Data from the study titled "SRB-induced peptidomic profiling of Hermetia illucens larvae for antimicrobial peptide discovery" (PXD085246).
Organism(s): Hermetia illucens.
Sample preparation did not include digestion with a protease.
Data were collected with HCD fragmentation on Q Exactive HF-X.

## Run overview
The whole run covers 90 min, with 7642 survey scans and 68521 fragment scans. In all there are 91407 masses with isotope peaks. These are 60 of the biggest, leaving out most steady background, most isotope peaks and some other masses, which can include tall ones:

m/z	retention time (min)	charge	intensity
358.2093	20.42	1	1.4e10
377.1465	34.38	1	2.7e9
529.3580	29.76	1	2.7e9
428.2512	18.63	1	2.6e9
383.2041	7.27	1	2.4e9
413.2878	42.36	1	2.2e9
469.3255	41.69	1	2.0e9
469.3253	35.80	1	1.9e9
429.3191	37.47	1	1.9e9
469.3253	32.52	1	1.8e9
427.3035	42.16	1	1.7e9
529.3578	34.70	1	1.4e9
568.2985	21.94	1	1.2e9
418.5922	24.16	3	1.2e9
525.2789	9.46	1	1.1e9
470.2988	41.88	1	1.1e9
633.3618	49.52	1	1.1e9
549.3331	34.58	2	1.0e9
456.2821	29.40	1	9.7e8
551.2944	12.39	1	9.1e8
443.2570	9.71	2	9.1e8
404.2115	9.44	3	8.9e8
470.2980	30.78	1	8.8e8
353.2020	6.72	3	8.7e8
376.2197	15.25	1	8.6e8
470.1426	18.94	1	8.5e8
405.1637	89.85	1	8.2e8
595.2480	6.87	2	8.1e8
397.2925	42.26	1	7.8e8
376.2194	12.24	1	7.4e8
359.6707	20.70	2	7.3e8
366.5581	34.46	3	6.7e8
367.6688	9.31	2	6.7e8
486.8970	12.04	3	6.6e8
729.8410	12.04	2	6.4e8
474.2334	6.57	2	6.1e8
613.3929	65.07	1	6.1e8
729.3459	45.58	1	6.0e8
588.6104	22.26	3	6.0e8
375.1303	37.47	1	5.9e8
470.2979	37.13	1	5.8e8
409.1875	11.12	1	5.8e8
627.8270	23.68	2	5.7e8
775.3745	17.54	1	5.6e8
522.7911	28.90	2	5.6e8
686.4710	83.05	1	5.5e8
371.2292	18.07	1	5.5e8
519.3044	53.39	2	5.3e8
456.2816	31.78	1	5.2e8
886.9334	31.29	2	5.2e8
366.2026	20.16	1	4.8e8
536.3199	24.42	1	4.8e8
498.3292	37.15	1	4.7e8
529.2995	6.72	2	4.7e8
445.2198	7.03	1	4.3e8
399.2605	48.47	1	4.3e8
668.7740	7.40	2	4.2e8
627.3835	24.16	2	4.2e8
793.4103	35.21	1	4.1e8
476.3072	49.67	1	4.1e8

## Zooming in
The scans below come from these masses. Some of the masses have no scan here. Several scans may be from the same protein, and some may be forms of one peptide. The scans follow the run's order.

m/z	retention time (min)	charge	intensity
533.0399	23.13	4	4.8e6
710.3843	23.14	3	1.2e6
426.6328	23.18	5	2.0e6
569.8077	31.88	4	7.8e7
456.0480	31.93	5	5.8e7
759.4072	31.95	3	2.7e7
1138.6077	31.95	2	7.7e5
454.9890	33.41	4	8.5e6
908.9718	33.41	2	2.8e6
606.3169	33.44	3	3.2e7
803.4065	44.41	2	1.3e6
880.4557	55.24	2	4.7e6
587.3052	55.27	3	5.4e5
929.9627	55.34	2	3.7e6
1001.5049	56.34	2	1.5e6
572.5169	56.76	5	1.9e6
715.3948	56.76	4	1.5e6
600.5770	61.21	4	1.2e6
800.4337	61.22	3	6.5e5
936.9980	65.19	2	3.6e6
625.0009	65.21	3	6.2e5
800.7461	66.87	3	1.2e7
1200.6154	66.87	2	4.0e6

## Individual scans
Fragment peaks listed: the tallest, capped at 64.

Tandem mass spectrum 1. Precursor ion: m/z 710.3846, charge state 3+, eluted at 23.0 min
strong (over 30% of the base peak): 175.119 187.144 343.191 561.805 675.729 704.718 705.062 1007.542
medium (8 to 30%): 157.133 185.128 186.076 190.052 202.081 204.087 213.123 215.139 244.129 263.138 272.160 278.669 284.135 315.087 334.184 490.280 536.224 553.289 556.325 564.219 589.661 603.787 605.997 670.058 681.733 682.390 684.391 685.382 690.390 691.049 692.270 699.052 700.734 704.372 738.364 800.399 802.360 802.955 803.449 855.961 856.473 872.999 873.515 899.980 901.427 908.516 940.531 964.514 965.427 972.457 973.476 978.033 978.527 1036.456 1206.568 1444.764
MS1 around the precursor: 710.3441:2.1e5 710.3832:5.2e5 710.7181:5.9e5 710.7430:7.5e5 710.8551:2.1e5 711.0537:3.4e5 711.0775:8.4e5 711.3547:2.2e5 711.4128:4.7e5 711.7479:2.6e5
Best candidate: ALEWIRTHPPKDEPQRR
Match probability: 90%
Other contenders: -
From: Uncharacterized protein (HERILL_LOCUS5470, A0A7R8UKM0)
Fragment annotation: y1 +R (175.119), y4 +PQR (556.325), y4^2 (278.669), y5 +E (685.382), y5^2 (343.191), y6 +D (800.399), y9^2 +PPK (561.805), y14^3 (605.997), b2 +AL (185.128), b8 (1007.542), b12 (1444.764), y5-H2O^2 (334.184), y9-NH3^2 (553.289), a2 (157.133), parent-H2O^3 (704.372), parent-NH3^3 (704.718)

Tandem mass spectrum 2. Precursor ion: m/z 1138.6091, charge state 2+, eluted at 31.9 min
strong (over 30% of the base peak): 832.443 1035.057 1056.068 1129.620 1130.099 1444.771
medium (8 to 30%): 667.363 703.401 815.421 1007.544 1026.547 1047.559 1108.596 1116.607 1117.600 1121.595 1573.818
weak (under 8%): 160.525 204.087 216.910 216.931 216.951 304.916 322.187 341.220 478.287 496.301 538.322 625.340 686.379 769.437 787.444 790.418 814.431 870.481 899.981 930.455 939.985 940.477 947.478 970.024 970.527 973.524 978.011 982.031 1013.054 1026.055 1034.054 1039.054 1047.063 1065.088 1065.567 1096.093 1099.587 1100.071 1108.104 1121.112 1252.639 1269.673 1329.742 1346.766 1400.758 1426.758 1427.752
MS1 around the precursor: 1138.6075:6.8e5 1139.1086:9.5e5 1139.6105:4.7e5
Against scan 1, the neutral mass is about 147.07 Da heavier. Shared peaks include scan 1's b8 and b12. Moved by the same mass: scan 1's y1 to 322.187 (y2 here), y4 to 703.401 (y5 here), y5 to 832.443 (y6 here), y6 to 947.478 (y7 here).
Best candidate: ALEWIRTHPPKDEPQRRF
Match probability: 99%
Other contenders: -
From: Uncharacterized protein (HERILL_LOCUS5470, A0A7R8UKM0)
Fragment annotation: y2 +RF (322.187), y3 +R (478.287), y5 +PQ (703.401), y6 +E (832.443), y7 +D (947.478), y10 +PPK (1269.673), y15^2 (982.031), b6 (769.437), b7 +T (870.481), b8 +H (1007.544), b11 +PPK (1329.742), b12 +D (1444.771), b13 +E (1573.818), b16^2 +PQR (978.011), b17^2 +R (1056.068), y5-NH3 (686.379), y6-H2O (814.431), y6-NH3 (815.421), y7-NH3 (930.455), y10-NH3 (1252.639), y15-NH3^2 (973.524), b12-H2O (1426.758), b12-NH3 (1427.752), b17-H2O^2 (1047.063), b17-NH3^2 (1047.559), parent-NH3^2 (1130.099), internal PQRR (538.322)

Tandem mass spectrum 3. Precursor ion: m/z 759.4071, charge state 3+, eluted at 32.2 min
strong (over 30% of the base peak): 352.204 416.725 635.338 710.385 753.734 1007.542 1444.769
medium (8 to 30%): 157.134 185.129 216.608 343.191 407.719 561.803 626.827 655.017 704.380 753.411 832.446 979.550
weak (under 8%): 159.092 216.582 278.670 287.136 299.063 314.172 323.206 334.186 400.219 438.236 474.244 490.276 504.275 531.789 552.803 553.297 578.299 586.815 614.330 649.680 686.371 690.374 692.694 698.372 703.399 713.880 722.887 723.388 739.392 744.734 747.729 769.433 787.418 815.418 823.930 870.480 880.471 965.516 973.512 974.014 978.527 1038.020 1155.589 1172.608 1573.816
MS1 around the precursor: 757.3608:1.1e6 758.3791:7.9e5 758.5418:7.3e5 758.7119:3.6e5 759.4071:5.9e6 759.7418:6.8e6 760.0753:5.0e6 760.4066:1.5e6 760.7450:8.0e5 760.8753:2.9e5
The same neutral mass as scan 2, at another charge and at about the same time. Recurring here: scan 2's b6, b7, b8, b12, b13, y5 and y6.
Best candidate: ALEWIRTHPPKDEPQRRF
Match probability: 99%
Other contenders: -
From: Uncharacterized protein (HERILL_LOCUS5470, A0A7R8UKM0)
Fragment annotation: y5 (703.399), y5^2 (352.204), y6 +E (832.446), y6^2 (416.725), y7^2 +D (474.244), y9 +PK (1172.608), y9^2 (586.815), y10^2 +P (635.338), y15^3 (655.017), b2 +AL (185.129), b3 +E (314.172), b6 +WIR (769.433), b7 +T (870.480), b8 +H (1007.542), b8^2 (504.275), b9^2 +P (552.803), b12 +PKD (1444.769), b12^2 (722.887), b13 +E (1573.816), b13^2 (787.418), y5-NH3 (686.371), y6-NH3 (815.418), y6-H2O^2 (407.719), y9-NH3 (1155.589), y9-NH3^2 (578.299), y10-NH3^2 (626.827), y13-NH3^2 (823.930), y14-NH3^2 (880.471), y15-NH3^2 (973.512), y16-NH3^2 (1038.020), b12-H2O^2 (713.880), a2 (157.134), a8 (979.550), parent-H2O^3 (753.411), parent-NH3^3 (753.734), internal PPK (323.206), internal PPKD (438.236), imm. W (159.092), b12^2 isotope (723.388), y15-NH3^2 isotope (974.014)

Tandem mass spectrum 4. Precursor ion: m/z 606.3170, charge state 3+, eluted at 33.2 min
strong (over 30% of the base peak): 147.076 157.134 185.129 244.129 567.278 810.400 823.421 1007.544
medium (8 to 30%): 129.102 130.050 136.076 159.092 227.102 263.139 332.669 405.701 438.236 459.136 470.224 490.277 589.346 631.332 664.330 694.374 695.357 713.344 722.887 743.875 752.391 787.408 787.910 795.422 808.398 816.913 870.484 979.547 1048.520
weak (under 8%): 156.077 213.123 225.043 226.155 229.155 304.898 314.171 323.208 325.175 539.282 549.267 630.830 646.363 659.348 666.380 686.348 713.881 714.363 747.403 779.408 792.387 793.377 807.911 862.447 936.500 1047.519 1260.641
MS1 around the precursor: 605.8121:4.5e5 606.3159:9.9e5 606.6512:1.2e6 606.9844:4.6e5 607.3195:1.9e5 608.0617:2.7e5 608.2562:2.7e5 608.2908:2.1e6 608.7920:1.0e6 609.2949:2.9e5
Against scan 1, this peptide measures about 312.20 Da lighter. The peaks in common include that scan's b2 and b8. Shifted by that mass, divided by the ion's charge: that scan's y4 to 244.129 (y2 here), y9^2 to 405.701 (y7^2 here).
Best candidate: ALEWIRTHPPKDEPQ
Match probability: 99%
Other contenders: -
From: Uncharacterized protein (HERILL_LOCUS5470, A0A7R8UKM0)
Fragment annotation: y1 +Q (147.076), y2 +P (244.129), y6 (713.344), y7 +P (810.400), y7^2 (405.701), y9 +TH (1048.520), y11^2 +IR (659.348), y12^2 +W (752.391), y13^2 +E (816.913), b2 +AL (185.129), b3 +E (314.171), b7 (870.484), b8 +H (1007.544), b12^2 (722.887), b13^2 +E (787.408), y1-NH3 (130.050), y2-NH3 (227.102), y7-H2O (792.387), y7-NH3 (793.377), y12-NH3^2 (743.875), y13-H2O^2 (807.911), y13-NH3^2 (808.398), b12-H2O^2 (713.881), a2 (157.134), a8 (979.547), internal PK (226.155), internal PPK (323.208), internal PPKD (438.236), internal PKDE (470.224), internal PPKDE (567.278), internal PPKDEP (664.330), imm. W (159.092), b13^2 isotope (787.910)

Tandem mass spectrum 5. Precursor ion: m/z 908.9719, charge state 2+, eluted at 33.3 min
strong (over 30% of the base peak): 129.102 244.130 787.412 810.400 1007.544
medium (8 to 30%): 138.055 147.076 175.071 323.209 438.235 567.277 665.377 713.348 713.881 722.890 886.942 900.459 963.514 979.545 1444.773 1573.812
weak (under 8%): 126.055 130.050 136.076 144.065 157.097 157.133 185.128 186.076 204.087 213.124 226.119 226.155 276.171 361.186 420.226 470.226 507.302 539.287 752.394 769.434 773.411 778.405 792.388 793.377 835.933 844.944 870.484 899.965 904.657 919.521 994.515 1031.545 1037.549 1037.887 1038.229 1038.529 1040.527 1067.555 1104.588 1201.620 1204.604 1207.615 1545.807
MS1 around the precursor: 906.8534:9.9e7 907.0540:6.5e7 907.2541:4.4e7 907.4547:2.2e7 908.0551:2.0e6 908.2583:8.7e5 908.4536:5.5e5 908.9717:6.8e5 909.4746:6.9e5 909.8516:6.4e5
The same neutral mass as scan 4, in a different charge state and at about the same time. The peaks in common include that scan's b8, b12^2, b13^2, y1, y2, y6, y7 and y12^2.
Best candidate: ALEWIRTHPPKDEPQ
Match probability: 99%
Other contenders: -
From: Uncharacterized protein (HERILL_LOCUS5470, A0A7R8UKM0)
Fragment annotation: y1 +Q (147.076), y2 +P (244.130), y6 (713.348), y7 +P (810.400), y10 +RTH (1204.604), y12^2 +WI (752.394), b2 +AL (185.128), b6 (769.434), b7 +T (870.484), b8 +H (1007.544), b9 +P (1104.588), b11^2 +PK (665.377), b12 +D (1444.773), b12^2 (722.890), b13 +E (1573.812), b13^2 (787.412), b14^2 +P (835.933), y1-NH3 (130.050), y2-H2O (226.119), y7-H2O (792.388), y7-NH3 (793.377), b12-H2O^2 (713.881), b13-H2O^2 (778.405), a2 (157.133), a8 (979.545), parent-H2O^2 (899.965), parent-NH3^2 (900.459), internal PK (226.155), internal PPK (323.209), internal PPKD (438.235), internal PKDE (470.226), internal PPKDE (567.277)

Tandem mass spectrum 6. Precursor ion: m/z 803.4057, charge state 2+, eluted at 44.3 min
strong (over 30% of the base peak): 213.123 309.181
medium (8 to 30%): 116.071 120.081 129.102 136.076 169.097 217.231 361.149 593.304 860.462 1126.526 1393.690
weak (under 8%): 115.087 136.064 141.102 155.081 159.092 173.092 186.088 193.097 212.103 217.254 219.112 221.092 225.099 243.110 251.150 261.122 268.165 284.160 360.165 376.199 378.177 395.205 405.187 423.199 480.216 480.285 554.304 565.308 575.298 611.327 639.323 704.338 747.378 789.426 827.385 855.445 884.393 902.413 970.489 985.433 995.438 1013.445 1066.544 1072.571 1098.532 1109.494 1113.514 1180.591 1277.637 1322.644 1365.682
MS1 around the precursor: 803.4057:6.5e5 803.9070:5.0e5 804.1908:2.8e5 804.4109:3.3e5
Best candidate: ANGYQPTGSHIPVAPP
Match probability: 99%
Other contenders: -
From: Uncharacterized protein (HERILL_LOCUS5470, A0A7R8UKM0)
Fragment annotation: y1 +P (116.071), y2 +P (213.123), y3 +A (284.160), y5 +PV (480.285), y11 (1072.571), b2 +AN (186.088), b3 +G (243.110), b10 (1013.445), b11 +I (1126.526), b13 +PV (1322.644), b14 +A (1393.690), b3-H2O (225.099), b10-H2O (995.438), b11-NH3 (1109.494), a11 (1098.532), internal AP-CO (141.102), internal AP (169.097), internal GY-CO (193.097), internal GY (221.092), internal HI (251.150), internal PVA (268.165), internal GSHI (395.205), internal PTGSHI (593.304), imm. Y (136.076)

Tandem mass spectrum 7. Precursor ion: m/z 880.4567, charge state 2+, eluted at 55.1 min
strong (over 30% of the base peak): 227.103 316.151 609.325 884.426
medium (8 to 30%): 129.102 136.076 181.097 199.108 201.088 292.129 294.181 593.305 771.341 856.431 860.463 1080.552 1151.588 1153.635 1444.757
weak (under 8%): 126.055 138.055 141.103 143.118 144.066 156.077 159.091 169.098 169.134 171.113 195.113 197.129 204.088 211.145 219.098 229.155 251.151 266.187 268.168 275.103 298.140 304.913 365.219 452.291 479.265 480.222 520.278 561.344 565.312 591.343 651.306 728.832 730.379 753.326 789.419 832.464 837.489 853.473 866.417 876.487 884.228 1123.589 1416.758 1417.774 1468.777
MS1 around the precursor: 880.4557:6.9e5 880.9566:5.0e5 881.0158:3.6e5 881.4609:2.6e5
Best candidate: YQPTGSHIPVAPPVPEA
Match probability: 90%
Other contenders: -
From: Uncharacterized protein (HERILL_LOCUS5470, A0A7R8UKM0)
Fragment annotation: y2 +EA (219.098), y3 +P (316.151), y6 +PPV (609.325), y9 +PVA (876.487), y15 (1468.777), b2 +YQ (292.129), b7 (771.341), b8 +I (884.426), b10 +PV (1080.552), b11 +A (1151.588), b14 +PPV (1444.757), y2-H2O (201.088), y3-H2O (298.140), b2-NH3 (275.103), b7-H2O (753.326), b8-H2O (866.417), a8 (856.431), a11 (1123.589), a14 (1416.758), internal AP-CO (141.103), internal VA-CO (143.118), internal AP (169.098), internal PV-CO (169.134), internal VA (171.113), internal PT-H2O (181.097), internal PP (195.113), internal PV (197.129), internal PT (199.108), internal IP (211.145), internal PE (227.103), internal HI (251.151), internal PVA (268.168), internal PPV (294.181), internal PVAP (365.219), internal PTGSH (480.222), internal PPVPE (520.278), internal PVAPPV (561.344), internal PTGSHI (593.305), imm. Y (136.076), a14 isotope (1417.774)

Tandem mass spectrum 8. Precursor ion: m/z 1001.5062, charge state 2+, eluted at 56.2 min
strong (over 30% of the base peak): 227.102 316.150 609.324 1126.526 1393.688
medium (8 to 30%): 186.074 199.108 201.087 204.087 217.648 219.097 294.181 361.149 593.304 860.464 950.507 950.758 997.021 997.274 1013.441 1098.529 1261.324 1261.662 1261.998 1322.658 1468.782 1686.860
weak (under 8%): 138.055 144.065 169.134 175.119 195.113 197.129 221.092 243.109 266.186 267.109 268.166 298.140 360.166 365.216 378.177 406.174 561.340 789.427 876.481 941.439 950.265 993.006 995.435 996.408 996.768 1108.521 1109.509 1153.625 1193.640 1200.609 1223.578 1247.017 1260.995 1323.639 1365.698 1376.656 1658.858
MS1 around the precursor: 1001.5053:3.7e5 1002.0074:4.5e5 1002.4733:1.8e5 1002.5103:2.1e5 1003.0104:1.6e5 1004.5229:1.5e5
Relative to scan 7, the neutral mass is about 242.10 Da heavier. The peaks in common include that scan's y2, y3, y6, y9 and y15. Shifted by that mass: that scan's b7 to 1013.441 (b10 here), b8 to 1126.526 (b11 here), b10 to 1322.658 (b13 here), b11 to 1393.688 (b14 here), b14 to 1686.860 (b17 here).
Best candidate: ANGYQPTGSHIPVAPPVPEA
Match probability: 99%
Other contenders: -
From: Uncharacterized protein (HERILL_LOCUS5470, A0A7R8UKM0)
Fragment annotation: y2 +EA (219.097), y3 +P (316.150), y6 +PPV (609.324), y9 +PVA (876.481), y15 (1468.782), b3 +ANG (243.109), b4 +Y (406.174), b10 (1013.441), b11 +I (1126.526), b12 +P (1223.578), b13 +V (1322.658), b14 +A (1393.688), b17 +PPV (1686.860), y2-H2O (201.087), y3-H2O (298.140), b10-H2O (995.435), b10-NH3 (996.408), b11-H2O (1108.521), b11-NH3 (1109.509), b14-NH3 (1376.656), a4 (378.177), a11 (1098.529), a14 (1365.698), a17 (1658.858), internal PV-CO (169.134), internal PP (195.113), internal PV (197.129), internal PT (199.108), internal GY (221.092), internal PE (227.102), internal PVA (268.166), internal PPV (294.181), internal PVAP (365.216), internal PVAPPV (561.340), internal PTGSHI (593.304)

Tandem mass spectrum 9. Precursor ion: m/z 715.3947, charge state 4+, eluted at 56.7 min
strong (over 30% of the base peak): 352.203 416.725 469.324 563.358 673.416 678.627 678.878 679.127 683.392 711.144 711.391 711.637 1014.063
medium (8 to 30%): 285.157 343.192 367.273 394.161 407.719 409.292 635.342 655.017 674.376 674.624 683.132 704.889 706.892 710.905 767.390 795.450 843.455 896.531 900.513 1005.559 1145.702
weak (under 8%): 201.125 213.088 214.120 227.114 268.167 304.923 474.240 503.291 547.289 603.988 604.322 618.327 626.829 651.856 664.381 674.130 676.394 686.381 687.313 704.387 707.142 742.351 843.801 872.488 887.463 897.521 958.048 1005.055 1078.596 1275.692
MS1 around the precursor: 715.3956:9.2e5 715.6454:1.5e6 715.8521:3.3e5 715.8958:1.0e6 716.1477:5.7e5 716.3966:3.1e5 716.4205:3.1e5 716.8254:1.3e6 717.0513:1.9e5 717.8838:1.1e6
Compared with scan 3, this peptide measures about 582.35 Da heavier. Recurring here: that scan's y5^2, y6^2, y7^2, y10^2 and y15^3. Shifted by that mass, divided by the ion's charge: that scan's b3 to 896.531 (b8 here), b8^2 to 795.450 (b13^2 here), b12^2 to 1014.063 (b17^2 here), b13^2 to 1078.596 (b18^2 here).
Best candidate: EAILRALEWIRTHPPKDEPQRRF
Match probability: 90%
Other contenders: -
From: Uncharacterized protein (HERILL_LOCUS5470, A0A7R8UKM0)
Fragment annotation: y5^2 (352.203), y6^2 +E (416.725), y7^2 +D (474.240), y10^2 +PPK (635.342), y15^3 (655.017), y22^4 (683.132), b8 (896.531), b11^2 +WIR (676.394), b13^2 +TH (795.450), b17^2 (1014.063), b18^2 +E (1078.596), y5-NH3 (686.381), y6-H2O^2 (407.719), y10-NH3^2 (626.829), b17-H2O^2 (1005.055), b17-NH3^2 (1005.559), parent-NH3^4 (711.144), parent-NH3^4 isotope (711.391), parent-NH3^4 2nd isotope (711.637)

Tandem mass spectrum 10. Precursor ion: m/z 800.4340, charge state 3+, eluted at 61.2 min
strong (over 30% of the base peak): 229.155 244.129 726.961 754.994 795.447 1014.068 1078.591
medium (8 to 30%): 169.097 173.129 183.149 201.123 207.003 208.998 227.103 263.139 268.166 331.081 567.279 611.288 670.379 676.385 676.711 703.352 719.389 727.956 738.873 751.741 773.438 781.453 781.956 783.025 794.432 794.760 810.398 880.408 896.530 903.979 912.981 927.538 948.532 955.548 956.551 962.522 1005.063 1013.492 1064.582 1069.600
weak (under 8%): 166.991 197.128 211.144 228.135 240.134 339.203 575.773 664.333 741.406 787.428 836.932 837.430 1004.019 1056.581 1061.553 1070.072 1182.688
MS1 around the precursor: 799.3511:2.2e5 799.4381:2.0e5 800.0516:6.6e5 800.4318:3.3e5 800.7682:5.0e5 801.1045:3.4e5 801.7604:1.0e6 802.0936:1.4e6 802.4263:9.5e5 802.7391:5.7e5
Relative to scan 9, this peptide measures about 459.27 Da lighter. The peaks in common include that scan's b8, b11^2, b13^2, b17^2 and b18^2.
Best candidate: EAILRALEWIRTHPPKDEPQ
Match probability: 90%
Other contenders: -
From: Uncharacterized protein (HERILL_LOCUS5470, A0A7R8UKM0)
Fragment annotation: y2 +PQ (244.129), y7 (810.398), b8 (896.530), b11^2 +WIR (676.385), b13^2 +TH (795.447), b16^2 +PPK (956.551), b17^2 +D (1014.068), b18^2 +E (1078.591), y2-NH3 (227.103), b9-H2O (1064.582), b17-H2O^2 (1005.063), b18-NH3^2 (1070.072), parent-H2O^3 (794.432), parent-NH3^3 (794.760), internal PPKDE (567.279), internal PPKDEP (664.333)

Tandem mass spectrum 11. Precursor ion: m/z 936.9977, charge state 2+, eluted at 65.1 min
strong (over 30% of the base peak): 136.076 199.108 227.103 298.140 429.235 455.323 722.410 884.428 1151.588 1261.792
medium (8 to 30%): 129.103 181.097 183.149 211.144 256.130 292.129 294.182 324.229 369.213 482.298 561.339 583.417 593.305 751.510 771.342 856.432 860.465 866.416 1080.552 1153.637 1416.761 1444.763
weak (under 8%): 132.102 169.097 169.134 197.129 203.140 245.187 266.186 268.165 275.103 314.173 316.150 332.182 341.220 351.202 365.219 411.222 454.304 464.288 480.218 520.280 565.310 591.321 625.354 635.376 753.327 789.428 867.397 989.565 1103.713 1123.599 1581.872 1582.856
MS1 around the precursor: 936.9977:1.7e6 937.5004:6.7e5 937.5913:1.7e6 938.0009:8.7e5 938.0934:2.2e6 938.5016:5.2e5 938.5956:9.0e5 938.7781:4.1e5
Compared with scan 7, this peptide measures about 113.08 Da heavier. Recurring here: scan 7's b2, b7, b8, b10, b11 and b14. Shifted by that mass: scan 7's y2 to 332.182 (y3 here), y3 to 429.235 (y4 here), y6 to 722.410 (y7 here), y9 to 989.565 (y10 here), y15 to 1581.872 (y16 here).
Best candidate: YQPTGSHIPVAPPVPEAI
Match probability: 99%
Other contenders: -
From: Uncharacterized protein (HERILL_LOCUS5470, A0A7R8UKM0)
Fragment annotation: y1 +I (132.102), y2 +A (203.140), y3 +E (332.182), y4 +P (429.235), y6 +PV (625.354), y7 +P (722.410), y10 +PVA (989.565), y16 (1581.872), b2 +YQ (292.129), b7 (771.342), b8 +I (884.428), b10 +PV (1080.552), b11 +A (1151.588), b14 +PPV (1444.763), y3-H2O (314.173), y4-H2O (411.222), b2-NH3 (275.103), b7-H2O (753.327), b8-H2O (866.416), b8-NH3 (867.397), a8 (856.432), a11 (1123.599), a14 (1416.761), internal AP (169.097), internal PV-CO (169.134), internal PT-H2O (181.097), internal IP-CO (183.149), internal PV (197.129), internal PT (199.108), internal IP (211.144), internal PE (227.103), internal PTG (256.130), internal PVA (268.165), internal PPV (294.182), internal PEA (298.140), internal PVAP (365.219), internal PTGSH (480.218), internal PPVPE (520.280), internal PVAPPV (561.339), internal PTGSHI (593.305), imm. Y (136.076)

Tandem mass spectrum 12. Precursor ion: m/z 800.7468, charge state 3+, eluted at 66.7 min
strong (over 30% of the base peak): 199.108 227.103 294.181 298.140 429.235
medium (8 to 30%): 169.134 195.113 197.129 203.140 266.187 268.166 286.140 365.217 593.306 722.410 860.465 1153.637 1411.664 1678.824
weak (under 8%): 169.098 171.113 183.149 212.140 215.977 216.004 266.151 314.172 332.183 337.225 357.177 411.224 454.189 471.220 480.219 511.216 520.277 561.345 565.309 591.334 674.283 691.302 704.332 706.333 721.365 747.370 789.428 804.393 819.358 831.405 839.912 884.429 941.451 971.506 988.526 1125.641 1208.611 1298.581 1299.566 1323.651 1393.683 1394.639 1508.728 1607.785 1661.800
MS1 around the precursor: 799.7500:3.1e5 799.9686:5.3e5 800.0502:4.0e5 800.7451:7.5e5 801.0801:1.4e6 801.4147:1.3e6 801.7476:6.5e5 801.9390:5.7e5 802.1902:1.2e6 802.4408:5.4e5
Against scan 11, the neutral mass is about 527.24 Da heavier. Shared peaks include scan 11's y2, y3, y4 and y7. Moved by the same mass: scan 11's b2 to 819.358 (b8 here), b7 to 1298.581 (b13 here), b8 to 1411.664 (b14 here), b10 to 1607.785 (b16 here), b11 to 1678.824 (b17 here).
Best candidate: VADANGYQPTGSHIPVAPPVPEAI
Match probability: 99%
Other contenders: -
From: Uncharacterized protein (HERILL_LOCUS5470, A0A7R8UKM0)
Fragment annotation: y2 +AI (203.140), y3 +E (332.183), y4 +P (429.235), y7 +PPV (722.410), b2 +VA (171.113), b3 +D (286.140), b4 +A (357.177), b5 +N (471.220), b7 +GY (691.302), b8 +Q (819.358), b13 (1298.581), b14 +I (1411.664), b14^2 (706.333), b15 +P (1508.728), b16 +V (1607.785), b16^2 (804.393), b17 +A (1678.824), b17^2 (839.912), y3-H2O (314.172), y4-H2O (411.224), b5-NH3 (454.189), b6-NH3 (511.216), b7-NH3 (674.283), b14-NH3 (1394.639), b17-NH3 (1661.800), b17-NH3^2 (831.405), internal APP (266.151), internal PVA (268.166), internal PPV (294.181), internal PEA (298.140), internal PVAP (365.217), internal PTGSH (480.219), internal PPVPE (520.277), internal PTGSHI (593.306)

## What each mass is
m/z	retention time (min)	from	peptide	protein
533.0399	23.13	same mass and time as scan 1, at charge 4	ALEWIRTHPPKDEPQRR	Uncharacterized protein (A0A7R8UKM0)
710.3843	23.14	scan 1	ALEWIRTHPPKDEPQRR	Uncharacterized protein (A0A7R8UKM0)
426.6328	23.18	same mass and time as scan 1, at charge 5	ALEWIRTHPPKDEPQRR	Uncharacterized protein (A0A7R8UKM0)
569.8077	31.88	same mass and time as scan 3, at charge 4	ALEWIRTHPPKDEPQRRF	Uncharacterized protein (A0A7R8UKM0)
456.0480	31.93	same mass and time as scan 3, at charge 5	ALEWIRTHPPKDEPQRRF	Uncharacterized protein (A0A7R8UKM0)
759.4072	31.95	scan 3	ALEWIRTHPPKDEPQRRF	Uncharacterized protein (A0A7R8UKM0)
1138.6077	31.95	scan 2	ALEWIRTHPPKDEPQRRF	Uncharacterized protein (A0A7R8UKM0)
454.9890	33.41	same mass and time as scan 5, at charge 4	ALEWIRTHPPKDEPQ	Uncharacterized protein (A0A7R8UKM0)
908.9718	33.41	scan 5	ALEWIRTHPPKDEPQ	Uncharacterized protein (A0A7R8UKM0)
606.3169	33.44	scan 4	ALEWIRTHPPKDEPQ	Uncharacterized protein (A0A7R8UKM0)
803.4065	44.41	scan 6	ANGYQPTGSHIPVAPP	Uncharacterized protein (A0A7R8UKM0)
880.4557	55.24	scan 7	YQPTGSHIPVAPPVPEA	Uncharacterized protein (A0A7R8UKM0)
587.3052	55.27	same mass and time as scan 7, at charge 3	YQPTGSHIPVAPPVPEA	Uncharacterized protein (A0A7R8UKM0)
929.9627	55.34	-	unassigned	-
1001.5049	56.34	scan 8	ANGYQPTGSHIPVAPPVPEA	Uncharacterized protein (A0A7R8UKM0)
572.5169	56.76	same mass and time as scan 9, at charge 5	EAILRALEWIRTHPPKDEPQRRF	Uncharacterized protein (A0A7R8UKM0)
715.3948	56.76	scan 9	EAILRALEWIRTHPPKDEPQRRF	Uncharacterized protein (A0A7R8UKM0)
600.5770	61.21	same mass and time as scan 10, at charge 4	EAILRALEWIRTHPPKDEPQ	Uncharacterized protein (A0A7R8UKM0)
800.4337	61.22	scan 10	EAILRALEWIRTHPPKDEPQ	Uncharacterized protein (A0A7R8UKM0)
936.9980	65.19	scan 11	YQPTGSHIPVAPPVPEAI	Uncharacterized protein (A0A7R8UKM0)
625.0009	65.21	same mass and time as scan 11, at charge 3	YQPTGSHIPVAPPVPEAI	Uncharacterized protein (A0A7R8UKM0)
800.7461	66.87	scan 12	VADANGYQPTGSHIPVAPPVPEAI	Uncharacterized protein (A0A7R8UKM0)
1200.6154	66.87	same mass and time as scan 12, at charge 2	VADANGYQPTGSHIPVAPPVPEAI	Uncharacterized protein (A0A7R8UKM0)

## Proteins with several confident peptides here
- Scans 1, 2, 3, 4, 5, 6, 7, 8, 9, 10, 11 and 12: 10 peptides of Uncharacterized protein (HERILL_LOCUS5470, A0A7R8UKM0). These scans cover residues 78-121 of its 121 residues.